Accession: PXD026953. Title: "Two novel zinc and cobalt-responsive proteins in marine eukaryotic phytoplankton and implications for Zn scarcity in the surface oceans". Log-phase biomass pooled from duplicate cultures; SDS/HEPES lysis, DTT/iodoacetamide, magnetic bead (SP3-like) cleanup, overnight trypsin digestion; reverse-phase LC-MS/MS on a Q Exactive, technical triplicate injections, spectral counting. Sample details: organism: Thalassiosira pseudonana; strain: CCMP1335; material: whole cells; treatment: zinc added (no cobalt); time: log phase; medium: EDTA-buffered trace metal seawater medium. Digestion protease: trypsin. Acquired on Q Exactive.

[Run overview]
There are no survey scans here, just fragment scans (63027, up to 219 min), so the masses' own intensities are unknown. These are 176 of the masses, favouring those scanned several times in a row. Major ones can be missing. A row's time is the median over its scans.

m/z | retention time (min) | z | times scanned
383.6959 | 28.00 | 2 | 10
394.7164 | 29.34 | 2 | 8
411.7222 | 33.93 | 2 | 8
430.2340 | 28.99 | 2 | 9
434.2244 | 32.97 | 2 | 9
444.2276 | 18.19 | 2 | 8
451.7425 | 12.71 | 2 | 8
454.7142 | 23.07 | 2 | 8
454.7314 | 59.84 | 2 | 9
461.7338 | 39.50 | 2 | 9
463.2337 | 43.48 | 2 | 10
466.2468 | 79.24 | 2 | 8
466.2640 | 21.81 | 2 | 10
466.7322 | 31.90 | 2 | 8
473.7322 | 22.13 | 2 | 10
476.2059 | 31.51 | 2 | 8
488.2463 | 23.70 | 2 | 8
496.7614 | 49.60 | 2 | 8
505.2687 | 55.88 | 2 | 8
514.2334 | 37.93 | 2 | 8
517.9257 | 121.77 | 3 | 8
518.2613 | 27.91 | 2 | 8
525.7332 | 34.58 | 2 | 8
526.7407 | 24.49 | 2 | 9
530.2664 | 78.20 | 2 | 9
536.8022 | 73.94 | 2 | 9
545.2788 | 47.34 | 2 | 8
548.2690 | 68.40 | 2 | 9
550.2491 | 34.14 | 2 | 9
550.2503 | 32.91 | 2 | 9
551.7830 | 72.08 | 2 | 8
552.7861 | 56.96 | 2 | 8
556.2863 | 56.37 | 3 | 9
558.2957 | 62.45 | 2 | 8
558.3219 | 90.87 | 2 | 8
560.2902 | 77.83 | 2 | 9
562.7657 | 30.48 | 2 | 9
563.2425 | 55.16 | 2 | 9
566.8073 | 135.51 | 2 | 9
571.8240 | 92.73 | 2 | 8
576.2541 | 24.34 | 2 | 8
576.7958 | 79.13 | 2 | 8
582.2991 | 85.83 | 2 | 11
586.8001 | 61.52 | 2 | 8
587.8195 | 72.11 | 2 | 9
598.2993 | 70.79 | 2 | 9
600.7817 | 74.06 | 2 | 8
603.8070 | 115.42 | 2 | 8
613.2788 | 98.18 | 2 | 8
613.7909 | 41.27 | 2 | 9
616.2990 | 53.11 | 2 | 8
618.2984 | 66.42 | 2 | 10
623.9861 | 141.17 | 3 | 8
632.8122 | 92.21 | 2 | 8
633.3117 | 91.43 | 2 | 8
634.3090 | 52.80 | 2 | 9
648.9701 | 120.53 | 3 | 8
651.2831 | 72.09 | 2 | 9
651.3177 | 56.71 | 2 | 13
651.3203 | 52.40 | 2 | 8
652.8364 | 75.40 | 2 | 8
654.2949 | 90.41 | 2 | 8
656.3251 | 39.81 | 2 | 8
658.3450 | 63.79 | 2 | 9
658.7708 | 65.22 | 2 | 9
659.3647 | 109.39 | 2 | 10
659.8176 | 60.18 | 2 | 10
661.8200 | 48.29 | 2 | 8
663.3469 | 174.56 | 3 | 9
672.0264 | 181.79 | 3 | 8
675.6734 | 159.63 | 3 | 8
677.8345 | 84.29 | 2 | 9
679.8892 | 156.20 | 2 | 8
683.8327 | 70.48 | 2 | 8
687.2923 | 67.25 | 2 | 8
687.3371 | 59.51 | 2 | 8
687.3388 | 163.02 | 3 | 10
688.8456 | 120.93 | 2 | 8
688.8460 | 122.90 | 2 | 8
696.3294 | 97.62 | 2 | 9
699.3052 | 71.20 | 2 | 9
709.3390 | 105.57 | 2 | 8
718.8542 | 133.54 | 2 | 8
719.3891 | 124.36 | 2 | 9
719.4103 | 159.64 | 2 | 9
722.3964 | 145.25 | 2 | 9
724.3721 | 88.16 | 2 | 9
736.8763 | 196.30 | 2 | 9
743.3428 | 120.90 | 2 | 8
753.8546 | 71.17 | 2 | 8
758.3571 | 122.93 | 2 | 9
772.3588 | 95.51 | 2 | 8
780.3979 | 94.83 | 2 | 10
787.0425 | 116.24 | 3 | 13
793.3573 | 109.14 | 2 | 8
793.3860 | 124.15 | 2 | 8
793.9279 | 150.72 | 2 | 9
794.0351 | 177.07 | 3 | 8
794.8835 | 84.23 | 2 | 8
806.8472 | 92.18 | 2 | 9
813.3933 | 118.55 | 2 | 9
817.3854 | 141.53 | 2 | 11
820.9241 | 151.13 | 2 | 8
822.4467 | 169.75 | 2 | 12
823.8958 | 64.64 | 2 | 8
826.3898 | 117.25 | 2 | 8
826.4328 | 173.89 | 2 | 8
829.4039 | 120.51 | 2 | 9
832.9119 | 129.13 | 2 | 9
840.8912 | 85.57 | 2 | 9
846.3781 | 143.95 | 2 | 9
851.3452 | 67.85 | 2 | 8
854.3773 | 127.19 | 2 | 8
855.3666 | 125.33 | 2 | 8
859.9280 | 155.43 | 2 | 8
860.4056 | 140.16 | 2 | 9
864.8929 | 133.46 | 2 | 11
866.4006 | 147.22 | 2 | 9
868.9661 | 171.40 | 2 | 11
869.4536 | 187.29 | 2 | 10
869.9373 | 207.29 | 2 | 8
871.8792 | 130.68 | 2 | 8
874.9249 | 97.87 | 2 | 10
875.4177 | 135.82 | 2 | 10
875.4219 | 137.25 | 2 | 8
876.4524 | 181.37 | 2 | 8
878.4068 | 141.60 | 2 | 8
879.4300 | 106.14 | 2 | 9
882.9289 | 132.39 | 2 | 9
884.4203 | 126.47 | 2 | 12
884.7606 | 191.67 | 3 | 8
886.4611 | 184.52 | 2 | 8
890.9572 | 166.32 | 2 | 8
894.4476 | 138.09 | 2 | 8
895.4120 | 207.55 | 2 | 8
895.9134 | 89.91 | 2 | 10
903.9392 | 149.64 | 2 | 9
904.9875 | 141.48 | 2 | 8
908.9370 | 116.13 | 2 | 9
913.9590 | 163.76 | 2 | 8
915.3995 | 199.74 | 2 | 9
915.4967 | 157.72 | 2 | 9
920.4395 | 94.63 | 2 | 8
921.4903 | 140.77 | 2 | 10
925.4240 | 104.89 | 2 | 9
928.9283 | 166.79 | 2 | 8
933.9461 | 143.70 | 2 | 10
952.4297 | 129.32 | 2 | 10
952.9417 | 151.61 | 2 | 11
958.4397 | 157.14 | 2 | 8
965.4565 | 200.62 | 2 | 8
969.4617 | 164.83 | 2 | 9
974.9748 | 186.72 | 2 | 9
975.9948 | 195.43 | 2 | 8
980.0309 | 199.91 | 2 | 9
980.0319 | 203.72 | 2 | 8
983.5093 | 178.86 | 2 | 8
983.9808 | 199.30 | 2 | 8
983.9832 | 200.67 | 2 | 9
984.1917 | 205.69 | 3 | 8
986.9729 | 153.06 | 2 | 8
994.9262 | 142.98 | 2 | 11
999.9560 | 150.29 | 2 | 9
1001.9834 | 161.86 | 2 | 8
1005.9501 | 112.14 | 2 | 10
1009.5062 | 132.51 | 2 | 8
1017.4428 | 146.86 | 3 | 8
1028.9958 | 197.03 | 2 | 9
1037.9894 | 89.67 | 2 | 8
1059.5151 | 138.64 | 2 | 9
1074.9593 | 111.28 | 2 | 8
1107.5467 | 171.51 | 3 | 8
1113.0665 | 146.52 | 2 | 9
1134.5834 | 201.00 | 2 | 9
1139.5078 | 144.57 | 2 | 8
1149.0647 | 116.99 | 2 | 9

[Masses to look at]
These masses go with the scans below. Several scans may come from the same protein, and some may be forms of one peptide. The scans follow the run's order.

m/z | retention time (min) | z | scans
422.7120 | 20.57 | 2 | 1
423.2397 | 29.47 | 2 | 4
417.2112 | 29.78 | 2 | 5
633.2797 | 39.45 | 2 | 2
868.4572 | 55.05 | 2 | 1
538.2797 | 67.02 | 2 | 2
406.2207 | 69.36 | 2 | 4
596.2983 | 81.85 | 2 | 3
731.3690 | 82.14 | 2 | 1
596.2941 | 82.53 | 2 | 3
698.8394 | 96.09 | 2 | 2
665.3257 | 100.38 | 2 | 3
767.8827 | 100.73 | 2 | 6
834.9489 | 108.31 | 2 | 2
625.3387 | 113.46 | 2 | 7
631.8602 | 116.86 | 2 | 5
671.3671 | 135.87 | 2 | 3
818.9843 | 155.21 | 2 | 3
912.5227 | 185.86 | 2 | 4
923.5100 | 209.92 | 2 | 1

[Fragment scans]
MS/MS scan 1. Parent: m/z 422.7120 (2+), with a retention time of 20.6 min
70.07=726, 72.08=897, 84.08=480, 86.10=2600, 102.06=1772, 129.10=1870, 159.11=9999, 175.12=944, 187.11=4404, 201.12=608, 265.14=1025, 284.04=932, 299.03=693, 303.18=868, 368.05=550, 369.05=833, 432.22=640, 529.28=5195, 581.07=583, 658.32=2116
Peptide candidates:
  SVEPEAGR [confident, 99%]
Source protein: S1 motif domain-containing protein (THAPSDRAFT_21235, B8BU42, Thalassiosira pseudonana)
Matched peaks:
159.11  a2
529.28  y5
187.11  b2
658.32  y6
102.06  imm. E
265.14  y5++
175.12  y1
72.08  imm. V
303.18  y3
70.07  imm. P
432.22  y4

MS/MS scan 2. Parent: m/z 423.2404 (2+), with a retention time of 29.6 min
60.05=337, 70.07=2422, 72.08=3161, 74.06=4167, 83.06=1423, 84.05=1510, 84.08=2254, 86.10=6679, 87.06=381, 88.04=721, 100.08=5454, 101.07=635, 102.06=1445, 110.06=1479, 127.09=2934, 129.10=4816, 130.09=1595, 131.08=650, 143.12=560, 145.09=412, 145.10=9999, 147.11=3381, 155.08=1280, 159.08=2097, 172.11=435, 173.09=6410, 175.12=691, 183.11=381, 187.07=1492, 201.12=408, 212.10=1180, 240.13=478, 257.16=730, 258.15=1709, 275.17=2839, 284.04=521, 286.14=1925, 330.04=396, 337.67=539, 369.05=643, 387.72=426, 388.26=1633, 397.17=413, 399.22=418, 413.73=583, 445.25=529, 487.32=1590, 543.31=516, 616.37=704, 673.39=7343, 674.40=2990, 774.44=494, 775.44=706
Peptide candidates:
  ATGEVLQK [confident, 99%]
Source protein: Carbamoyl phosphate synthase arginine-specific large chain (THAPSDRAFT_40323, B8BZG0, Thalassiosira pseudonana)
Matched peaks:
145.10  a2
673.39  y6
86.10  imm. L/I
173.09  b2
129.10  y1-H2O
74.06  imm. T
147.11  y1
72.08  imm. V
275.17  y2
84.08  imm. K-NH3
159.08  int. TG
286.14  int. GEV
258.15  y2-NH3
388.26  y3
130.09  y1-NH3
487.32  y4
84.05  imm. E-H2O
187.07  int. GE
102.06  imm. E
155.08  b2-H2O
212.10  b3-H2O
257.16  y2-H2O
616.37  y5
131.08  int. TG-CO
101.07  imm. Q
774.44  y7

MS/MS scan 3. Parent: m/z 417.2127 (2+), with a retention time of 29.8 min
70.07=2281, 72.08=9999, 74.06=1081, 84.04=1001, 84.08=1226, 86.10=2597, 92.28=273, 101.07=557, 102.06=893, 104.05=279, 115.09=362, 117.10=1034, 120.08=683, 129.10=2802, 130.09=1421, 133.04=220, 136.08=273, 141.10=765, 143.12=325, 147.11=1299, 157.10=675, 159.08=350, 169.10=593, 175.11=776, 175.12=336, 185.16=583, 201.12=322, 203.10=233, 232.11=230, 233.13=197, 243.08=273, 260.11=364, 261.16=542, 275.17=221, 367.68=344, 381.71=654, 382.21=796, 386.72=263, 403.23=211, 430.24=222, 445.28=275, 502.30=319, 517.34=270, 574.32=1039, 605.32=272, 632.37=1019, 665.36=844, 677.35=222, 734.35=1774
Peptide candidates:
  VC(cam)EALNK [confident, 98%]
Source protein: Uncharacterized protein (THAPSDRAFT_10661, B8CE63, Thalassiosira pseudonana)
Matched peaks:
72.08  imm. V
129.10  y1-H2O
86.10  imm. L/I
734.35  y6
130.09  y1-NH3
147.11  y1
84.08  imm. K-NH3
574.32  y5
84.04  imm. E-H2O
102.06  imm. E
261.16  y2
260.11  b2
367.68  y6++
445.28  y4
232.11  a2
133.04  imm. C(cam)

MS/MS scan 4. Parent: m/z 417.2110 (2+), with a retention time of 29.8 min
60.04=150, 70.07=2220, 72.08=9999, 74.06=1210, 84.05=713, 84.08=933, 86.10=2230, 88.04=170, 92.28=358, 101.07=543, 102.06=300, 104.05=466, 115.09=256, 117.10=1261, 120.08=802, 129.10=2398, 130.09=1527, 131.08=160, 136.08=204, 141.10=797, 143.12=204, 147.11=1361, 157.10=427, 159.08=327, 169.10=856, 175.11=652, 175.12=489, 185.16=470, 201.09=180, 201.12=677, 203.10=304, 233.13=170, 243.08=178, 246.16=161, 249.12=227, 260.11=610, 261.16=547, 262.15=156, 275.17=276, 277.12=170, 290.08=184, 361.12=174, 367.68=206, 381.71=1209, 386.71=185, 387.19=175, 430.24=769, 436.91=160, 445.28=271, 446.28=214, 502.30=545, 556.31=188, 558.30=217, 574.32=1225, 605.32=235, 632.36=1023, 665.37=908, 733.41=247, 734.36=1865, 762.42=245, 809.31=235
The same precursor as scan 3 and at about the same time. Shared peaks include that scan's b2, y1, y2, y4, y5, y6 and y6++.
Peptide candidates:
  VC(cam)EALNK [confident, 98%]
Source protein: Uncharacterized protein (THAPSDRAFT_10661, B8CE63, Thalassiosira pseudonana)
Matched peaks:
72.08  imm. V
129.10  y1-H2O
86.10  imm. L/I
734.36  y6
130.09  y1-NH3
147.11  y1
574.32  y5
84.08  imm. K-NH3
84.05  imm. E-H2O
260.11  b2
261.16  y2
102.06  imm. E
445.28  y4
367.68  y6++
556.31  y5-H2O
290.08  int. C(cam)E
201.09  int. EA
361.12  int. C(cam)EA

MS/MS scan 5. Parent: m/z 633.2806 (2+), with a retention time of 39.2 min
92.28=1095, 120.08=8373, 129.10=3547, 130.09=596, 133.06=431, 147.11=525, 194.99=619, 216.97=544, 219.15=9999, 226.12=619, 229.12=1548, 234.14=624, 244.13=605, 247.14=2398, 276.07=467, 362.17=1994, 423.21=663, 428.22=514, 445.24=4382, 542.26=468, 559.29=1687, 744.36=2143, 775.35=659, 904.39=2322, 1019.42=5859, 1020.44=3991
Peptide candidates:
  VFDC(cam)GQNPNSK [confident, 99%]
Source protein: ATP synthase gamma chain, chloroplastic (THAPSDRAFT_40156, B8C0W4, Thalassiosira pseudonana)
Matched peaks:
219.15  a2
120.08  imm. F
1019.42  y9
445.24  y4
129.10  y1-H2O
247.14  b2
904.39  y8
744.36  y7
362.17  b3
559.29  y5
234.14  y2
130.09  y1-NH3
147.11  y1
428.22  y4-NH3
276.07  int. DC(cam)

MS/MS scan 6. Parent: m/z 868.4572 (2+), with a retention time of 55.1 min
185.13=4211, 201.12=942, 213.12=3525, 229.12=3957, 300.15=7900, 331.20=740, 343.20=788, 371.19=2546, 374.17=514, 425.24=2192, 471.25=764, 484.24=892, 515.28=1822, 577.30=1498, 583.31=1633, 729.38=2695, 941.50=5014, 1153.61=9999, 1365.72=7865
Peptide candidates: no confident match

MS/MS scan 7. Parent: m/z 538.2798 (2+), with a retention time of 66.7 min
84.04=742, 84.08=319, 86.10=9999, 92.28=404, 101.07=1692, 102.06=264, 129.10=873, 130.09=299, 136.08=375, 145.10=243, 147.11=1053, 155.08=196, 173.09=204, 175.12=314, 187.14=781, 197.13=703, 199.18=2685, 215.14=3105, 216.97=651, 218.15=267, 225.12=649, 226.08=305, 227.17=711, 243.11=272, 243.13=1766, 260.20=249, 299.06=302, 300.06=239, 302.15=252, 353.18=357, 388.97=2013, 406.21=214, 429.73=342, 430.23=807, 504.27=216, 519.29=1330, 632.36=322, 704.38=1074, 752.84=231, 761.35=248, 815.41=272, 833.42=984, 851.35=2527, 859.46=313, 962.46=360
Peptide candidates:
  IEETVDEIK [confident, 98%]
Source protein: Uncharacterized protein (THAPSDRAFT_10647, B8CE49, Thalassiosira pseudonana)
Matched peaks:
86.10  imm. L/I
215.14  a2
243.13  b2
704.38  y6
147.11  y1
833.42  y7
129.10  y1-H2O
84.04  imm. E-H2O
225.12  b2-H2O
962.46  y8
84.08  imm. K-NH3
130.09  y1-NH3
815.41  y7-H2O
102.06  imm. E
260.20  y2
504.27  y4

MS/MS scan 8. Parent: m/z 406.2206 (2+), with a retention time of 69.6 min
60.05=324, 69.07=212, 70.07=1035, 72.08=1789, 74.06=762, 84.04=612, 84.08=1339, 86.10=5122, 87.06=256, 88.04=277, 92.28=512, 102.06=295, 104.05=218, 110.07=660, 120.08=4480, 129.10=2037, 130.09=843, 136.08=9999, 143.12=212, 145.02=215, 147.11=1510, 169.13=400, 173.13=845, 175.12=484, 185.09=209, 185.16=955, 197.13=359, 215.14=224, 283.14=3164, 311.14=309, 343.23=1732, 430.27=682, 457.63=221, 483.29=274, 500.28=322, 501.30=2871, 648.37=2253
Peptide candidates:
  YFASPVK [confident, 98%]
Source protein: Malate dehydrogenase (MDH1, B8BQC2, Thalassiosira pseudonana)
Matched peaks:
136.08  imm. Y
120.08  imm. F
283.14  a2
501.30  y5
648.37  y6
129.10  y1-H2O
72.08  imm. V
343.23  y3
147.11  y1
84.08  imm. K-NH3
70.07  imm. P
130.09  y1-NH3
430.27  y4
169.13  int. PV-CO
197.13  int. PV
60.05  imm. S
311.14  b2
483.29  y5-H2O
185.09  int. SP

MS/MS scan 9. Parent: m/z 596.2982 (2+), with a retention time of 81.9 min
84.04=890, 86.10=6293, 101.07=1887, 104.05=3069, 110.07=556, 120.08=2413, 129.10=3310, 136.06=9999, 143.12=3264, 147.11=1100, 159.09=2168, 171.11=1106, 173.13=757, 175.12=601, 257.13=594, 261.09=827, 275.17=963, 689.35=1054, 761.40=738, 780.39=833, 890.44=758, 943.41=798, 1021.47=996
Peptide candidates:
  GLMEQC(cam)VVGAK [confident, 99%]
Source protein: DNA-binding protein (THAPSDRAFT_34044, B8C3X0, Thalassiosira pseudonana)
Matched peaks:
86.10  imm. L/I
129.10  y1-H2O
143.12  a2
104.05  imm. M
101.07  imm. Q
171.11  b2
147.11  y1
275.17  y3
84.04  imm. E-H2O
261.09  int. ME
890.44  y8
761.40  y7

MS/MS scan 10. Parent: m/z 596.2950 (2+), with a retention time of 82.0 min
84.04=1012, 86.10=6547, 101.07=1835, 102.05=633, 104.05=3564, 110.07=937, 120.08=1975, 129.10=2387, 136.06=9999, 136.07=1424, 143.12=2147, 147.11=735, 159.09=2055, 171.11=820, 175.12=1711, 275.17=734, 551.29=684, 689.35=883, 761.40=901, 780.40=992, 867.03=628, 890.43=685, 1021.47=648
The same precursor as scan 9 and at about the same time. Recurring here: that scan's b2, y1, y3, y7 and y8.
Peptide candidates:
  GLMEQC(cam)VVGAK [confident, 99%]
Source protein: DNA-binding protein (THAPSDRAFT_34044, B8C3X0, Thalassiosira pseudonana)
Matched peaks:
86.10  imm. L/I
104.05  imm. M
129.10  y1-H2O
143.12  a2
101.07  imm. Q
84.04  imm. E-H2O
761.40  y7
171.11  b2
147.11  y1
275.17  y3
890.43  y8
1021.47  y9
102.05  imm. E

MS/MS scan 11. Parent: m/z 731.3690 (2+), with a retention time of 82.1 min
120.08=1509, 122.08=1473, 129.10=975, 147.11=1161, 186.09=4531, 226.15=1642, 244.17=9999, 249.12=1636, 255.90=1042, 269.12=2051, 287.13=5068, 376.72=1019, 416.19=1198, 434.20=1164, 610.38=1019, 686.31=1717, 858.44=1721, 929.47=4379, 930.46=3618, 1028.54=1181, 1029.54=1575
Peptide candidates:
  ANTFVANSQGLDPK [confident, 99%]
Source protein: Malate dehydrogenase (MDH1, B8BQC2, Thalassiosira pseudonana)
Matched peaks:
244.17  y2
287.13  b3
186.09  b2
929.47  y9
269.12  b3-H2O
858.44  y8
226.15  y2-H2O
249.12  int. TF
120.08  imm. F
416.19  b4-H2O
1028.54  y10
434.20  b4
147.11  y1
129.10  y1-H2O

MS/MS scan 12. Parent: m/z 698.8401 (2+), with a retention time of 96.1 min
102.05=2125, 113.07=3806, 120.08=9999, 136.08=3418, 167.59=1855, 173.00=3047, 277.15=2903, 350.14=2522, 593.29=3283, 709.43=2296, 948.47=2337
Peptide candidates:
  SDFVLNQPGYEK [fairly confident, 90%]
Source protein: 3-isopropylmalate dehydratase (LEU2, B8CEE0, Thalassiosira pseudonana)
Matched peaks:
120.08  imm. F
136.08  imm. Y
593.29  y5
350.14  b3
948.47  y8
102.05  imm. E

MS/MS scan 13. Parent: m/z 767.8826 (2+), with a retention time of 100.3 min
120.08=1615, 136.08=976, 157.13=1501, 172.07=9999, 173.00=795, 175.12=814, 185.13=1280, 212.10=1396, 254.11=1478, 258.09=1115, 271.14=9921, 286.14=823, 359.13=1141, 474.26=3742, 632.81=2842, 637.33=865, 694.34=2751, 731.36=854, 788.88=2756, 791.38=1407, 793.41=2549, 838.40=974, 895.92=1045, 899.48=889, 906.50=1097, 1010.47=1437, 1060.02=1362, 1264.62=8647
Peptide candidates:
  NGVPC(cam)TIVGYPTEK [confident, 99%]
Source protein: Carbamoyl phosphate synthase arginine-specific large chain (THAPSDRAFT_40323, B8BZG0, Thalassiosira pseudonana)
Matched peaks:
172.07  b2
271.14  b3
1264.62  y11
474.26  y4
632.81  y11++
694.34  y6
793.41  y7
254.11  b3-NH3
258.09  int. PC(cam)
906.50  y8
136.08  imm. Y

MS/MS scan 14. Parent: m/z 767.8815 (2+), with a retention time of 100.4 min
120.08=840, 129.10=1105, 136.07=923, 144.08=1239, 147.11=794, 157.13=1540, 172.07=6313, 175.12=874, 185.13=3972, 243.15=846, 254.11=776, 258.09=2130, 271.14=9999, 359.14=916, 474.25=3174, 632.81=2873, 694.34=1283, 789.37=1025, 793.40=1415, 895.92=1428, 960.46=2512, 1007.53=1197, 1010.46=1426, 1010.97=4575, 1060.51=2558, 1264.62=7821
The same precursor as scan 13 and at about the same time. Recurring here: that scan's b2, b3, y4, y6, y7, y11 and y11++.
Peptide candidates:
  NGVPC(cam)TIVGYPTEK [confident, 99%]
Source protein: Carbamoyl phosphate synthase arginine-specific large chain (THAPSDRAFT_40323, B8BZG0, Thalassiosira pseudonana)
Matched peaks:
271.14  b3
1264.62  y11
172.07  b2
474.25  y4
632.81  y11++
258.09  int. PC(cam)
793.40  y7
694.34  y6
144.08  a2
1007.53  y9
129.10  y1-H2O
136.07  imm. Y
359.14  int. PC(cam)T
243.15  a3
147.11  y1
254.11  b3-NH3

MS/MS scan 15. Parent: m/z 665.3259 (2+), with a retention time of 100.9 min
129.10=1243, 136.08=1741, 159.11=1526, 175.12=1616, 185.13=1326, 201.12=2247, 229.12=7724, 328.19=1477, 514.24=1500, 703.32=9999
Peptide candidates:
  DLVEGIPEAC(cam)AR [fairly confident, 90%]
Source protein: Uncharacterized protein (THAPSDRAFT_3323, B8BXG6, Thalassiosira pseudonana)
Matched peaks:
703.32  y6
229.12  b2
201.12  a2
175.12  y1
328.19  b3

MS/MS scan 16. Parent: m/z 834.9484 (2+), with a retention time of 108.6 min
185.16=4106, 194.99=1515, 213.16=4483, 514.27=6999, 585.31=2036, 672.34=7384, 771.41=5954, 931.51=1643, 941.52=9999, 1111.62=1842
Peptide candidates:
  IVQRRENTPGGQGTR [tentative, 60%]
Source protein: RL13e, ribosomal protein 13e 60S large ribosomal subunit (CTEN210_04638, A0AAD3CLA4, Chaetoceros tenuissimus), if the peptide is right
Matched peaks:
672.34  y7
213.16  b2
185.16  a2

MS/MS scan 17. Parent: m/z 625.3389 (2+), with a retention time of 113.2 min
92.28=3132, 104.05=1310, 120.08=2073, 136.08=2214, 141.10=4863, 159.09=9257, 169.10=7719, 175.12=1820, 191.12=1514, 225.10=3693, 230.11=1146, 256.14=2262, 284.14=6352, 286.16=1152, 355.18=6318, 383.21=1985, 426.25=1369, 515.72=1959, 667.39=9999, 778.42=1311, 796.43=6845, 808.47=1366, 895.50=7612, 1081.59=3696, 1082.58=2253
Peptide candidates: unidentified

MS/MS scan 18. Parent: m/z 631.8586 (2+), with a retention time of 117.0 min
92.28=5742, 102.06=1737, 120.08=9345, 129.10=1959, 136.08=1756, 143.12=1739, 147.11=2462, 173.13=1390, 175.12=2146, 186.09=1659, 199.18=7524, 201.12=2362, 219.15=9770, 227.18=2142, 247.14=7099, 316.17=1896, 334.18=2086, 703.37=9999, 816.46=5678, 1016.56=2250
Peptide candidates:
  FVSLIASSPSVR [fairly confident, 90%]
Source protein: ATP synthase gamma chain, chloroplastic (THAPSDRAFT_40156, B8C0W4, Thalassiosira pseudonana)
Matched peaks:
703.37  y7
219.15  a2
120.08  imm. F
199.18  int. LI-CO
247.14  b2
816.46  y8
201.12  int. SL
1016.56  y10
175.12  y1
227.18  int. LI
334.18  b3
316.17  b3-H2O
173.13  int. SL-CO

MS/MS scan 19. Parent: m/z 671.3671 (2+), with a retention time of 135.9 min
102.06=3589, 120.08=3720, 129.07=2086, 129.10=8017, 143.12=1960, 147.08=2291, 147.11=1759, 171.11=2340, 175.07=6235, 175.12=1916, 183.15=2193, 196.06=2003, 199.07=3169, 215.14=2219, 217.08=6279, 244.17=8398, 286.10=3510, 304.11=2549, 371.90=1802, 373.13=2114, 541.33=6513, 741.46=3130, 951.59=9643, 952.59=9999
Peptide candidates:
  SSESPISLPSLPK [confident, 99%]
Source protein: Uncharacterized protein (THAPSDRAFT_10647, B8CE49, Thalassiosira pseudonana)
Matched peaks:
952.59  y9 M+1
951.59  y9
244.17  y2
129.10  y1-H2O
541.33  y5
217.08  int. SE
175.07  b2
102.06  imm. E
286.10  b3-H2O
199.07  int. SE-H2O
741.46  y7
304.11  b3
147.08  a2
373.13  b4-H2O
147.11  y1

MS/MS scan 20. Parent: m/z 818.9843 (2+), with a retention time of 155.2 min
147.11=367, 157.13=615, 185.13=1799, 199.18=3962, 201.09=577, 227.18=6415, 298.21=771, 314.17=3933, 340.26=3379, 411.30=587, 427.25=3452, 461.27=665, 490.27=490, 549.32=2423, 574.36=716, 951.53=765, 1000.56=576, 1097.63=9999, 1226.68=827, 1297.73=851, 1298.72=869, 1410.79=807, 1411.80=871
Peptide candidates:
  IILAEPGAANLIGSGIK [confident, 99%]
Source protein: Cysteine synthase (CYS2, B8BQD5, Thalassiosira pseudonana)
Matched peaks:
1097.63  y12
227.18  b2
199.18  a2
314.17  int. LAE
427.25  int. ILAE
340.26  b3
549.32  y12++
185.13  int. LA
1411.80  y15 M+1
1226.68  y13
1410.79  y15
298.21  int. ILA
574.36  y6
461.27  y5
157.13  int. LA-CO
411.30  b4
201.09  int. AE
1000.56  y11
147.11  y1

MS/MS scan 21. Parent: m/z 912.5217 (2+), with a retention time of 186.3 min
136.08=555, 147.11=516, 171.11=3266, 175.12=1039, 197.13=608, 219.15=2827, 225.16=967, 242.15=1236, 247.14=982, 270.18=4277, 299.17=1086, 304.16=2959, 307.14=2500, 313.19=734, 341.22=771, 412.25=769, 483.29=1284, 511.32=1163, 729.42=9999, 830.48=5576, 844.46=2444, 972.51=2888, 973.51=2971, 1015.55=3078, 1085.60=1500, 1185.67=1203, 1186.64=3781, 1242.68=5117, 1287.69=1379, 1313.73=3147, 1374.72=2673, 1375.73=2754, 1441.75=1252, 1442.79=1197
Peptide candidates:
  VAVLGAAGGIGQPLSLLC(cam)K [confident, 99%]
Source protein: Malate dehydrogenase (MDH1, B8BQC2, Thalassiosira pseudonana)
Matched peaks:
830.48  y7
1242.68  y12
270.18  b3
171.11  b2
1313.73  y13
1015.55  y9
307.14  y2
242.15  int. LGA
1185.67  y11
511.32  b6
299.17  int. IGQ
341.22  int. AVLG
147.11  y1
Probably mixed in: VFGFSTTLQDPSGLLSR, 2+, precursor 912.97. Ions: y1 175.12, b2 247.14, b3 304.16, y7 729.42, y9 972.51, y10 1085.60, y11 1186.64, y12 1287.69, y13 1374.72

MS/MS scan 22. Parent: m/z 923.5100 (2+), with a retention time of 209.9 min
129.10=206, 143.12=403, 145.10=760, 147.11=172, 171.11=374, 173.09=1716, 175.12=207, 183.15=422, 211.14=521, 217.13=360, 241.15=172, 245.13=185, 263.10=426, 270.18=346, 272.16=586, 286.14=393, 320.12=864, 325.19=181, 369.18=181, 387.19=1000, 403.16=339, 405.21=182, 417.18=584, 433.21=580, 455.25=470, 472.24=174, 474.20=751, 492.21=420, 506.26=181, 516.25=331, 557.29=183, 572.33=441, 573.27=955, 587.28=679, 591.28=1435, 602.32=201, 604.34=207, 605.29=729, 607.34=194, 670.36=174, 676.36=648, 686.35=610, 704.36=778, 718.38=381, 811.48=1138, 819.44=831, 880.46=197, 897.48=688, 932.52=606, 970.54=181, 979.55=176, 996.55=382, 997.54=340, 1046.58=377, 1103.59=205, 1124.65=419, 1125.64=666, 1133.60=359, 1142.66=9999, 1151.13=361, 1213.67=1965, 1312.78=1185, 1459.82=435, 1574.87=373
Peptide candidates:
  TAVDFGIPLLTNMNLVK [confident, 99%]
Source protein: Carbamoyl phosphate synthase arginine-specific large chain (THAPSDRAFT_40323, B8BZG0, Thalassiosira pseudonana)
Matched peaks:
1142.66  y10
173.09  b2
591.28  b6
1312.78  y12
387.19  b4
573.27  b6-H2O
320.12  int. DFG
819.44  y7
704.36  b7
145.10  a2
1125.64  y10-NH3
676.36  a7
686.35  b7-H2O
932.52  y8
272.16  b3
433.21  int. AVDF
211.14  int. IP
1459.82  y13
263.10  int. DF
183.15  int. IP-CO
1124.65  y10-H2O
143.12  int. AV-CO
286.14  int. AVD
718.38  y6
171.11  int. AV
1574.87  y14
516.25  b5-H2O
604.34  y5
129.10  y1-H2O
369.18  b4-H2O
670.36  int. PLLTNM
147.11  y1

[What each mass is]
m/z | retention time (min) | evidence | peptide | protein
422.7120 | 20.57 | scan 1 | SVEPEAGR | S1 motif domain-containing protein (B8BU42)
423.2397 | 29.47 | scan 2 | ATGEVLQK | Carbamoyl phosphate synthase arginine-specific large chain (B8BZG0)
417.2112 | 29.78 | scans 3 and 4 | VC(cam)EALNK | Uncharacterized protein (B8CE63)
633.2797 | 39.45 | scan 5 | VFDC(cam)GQNPNSK | ATP synthase gamma chain, chloroplastic (B8C0W4)
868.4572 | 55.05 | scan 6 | unassigned | -
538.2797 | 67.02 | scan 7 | IEETVDEIK | Uncharacterized protein (B8CE49)
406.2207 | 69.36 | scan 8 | YFASPVK | MDH1
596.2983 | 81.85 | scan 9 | GLMEQC(cam)VVGAK | DNA-binding protein (B8C3X0)
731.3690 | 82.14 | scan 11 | ANTFVANSQGLDPK | MDH1
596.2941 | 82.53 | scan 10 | GLMEQC(cam)VVGAK | DNA-binding protein (B8C3X0)
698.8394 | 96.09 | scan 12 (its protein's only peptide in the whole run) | SDFVLNQPGYEK | LEU2 (rests on one peptide)
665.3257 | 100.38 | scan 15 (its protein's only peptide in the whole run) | DLVEGIPEAC(cam)AR | Uncharacterized protein (B8BXG6) (rests on one peptide)
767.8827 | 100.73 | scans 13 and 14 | NGVPC(cam)TIVGYPTEK | Carbamoyl phosphate synthase arginine-specific large chain (B8BZG0)
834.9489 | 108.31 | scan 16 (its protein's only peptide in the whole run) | IVQRRENTPGGQGTR (uncertain) | RL13e, ribosomal protein 13e 60S large ribosomal subunit (A0AAD3CLA4), if the peptide is right (rests on one peptide)
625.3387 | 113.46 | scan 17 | unassigned | -
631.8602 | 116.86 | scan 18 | FVSLIASSPSVR | ATP synthase gamma chain, chloroplastic (B8C0W4)
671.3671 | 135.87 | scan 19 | SSESPISLPSLPK | Uncharacterized protein (B8CE49)
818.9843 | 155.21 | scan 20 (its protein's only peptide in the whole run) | IILAEPGAANLIGSGIK | CYS2 (rests on one peptide)
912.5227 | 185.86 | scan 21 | VAVLGAAGGIGQPLSLLC(cam)K | MDH1
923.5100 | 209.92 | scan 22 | TAVDFGIPLLTNMNLVK | Carbamoyl phosphate synthase arginine-specific large chain (B8BZG0)

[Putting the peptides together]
- Scans 2, 13, 14 and 22: 3 peptides of Carbamoyl phosphate synthase arginine-specific large chain (THAPSDRAFT_40323, B8BZG0, Thalassiosira pseudonana). These scans cover residues 1367-1388 and 1427-1443 of its 1485 residues.
- Scans 5 and 18: 2 peptides of ATP synthase gamma chain, chloroplastic (THAPSDRAFT_40156, B8C0W4, Thalassiosira pseudonana). These scans cover residues 190-200 and 228-239 of its 367 residues.
- Scans 7 and 19: 2 peptides of Uncharacterized protein (THAPSDRAFT_10647, B8CE49, Thalassiosira pseudonana). These scans cover residues 232-244 and 395-403 of its 1576 residues.
- Scans 8, 11 and 21: 3 peptides of Malate dehydrogenase (MDH1, B8BQC2, Thalassiosira pseudonana). These scans cover residues 36-54, 195-208 and 303-309 of its 352 residues.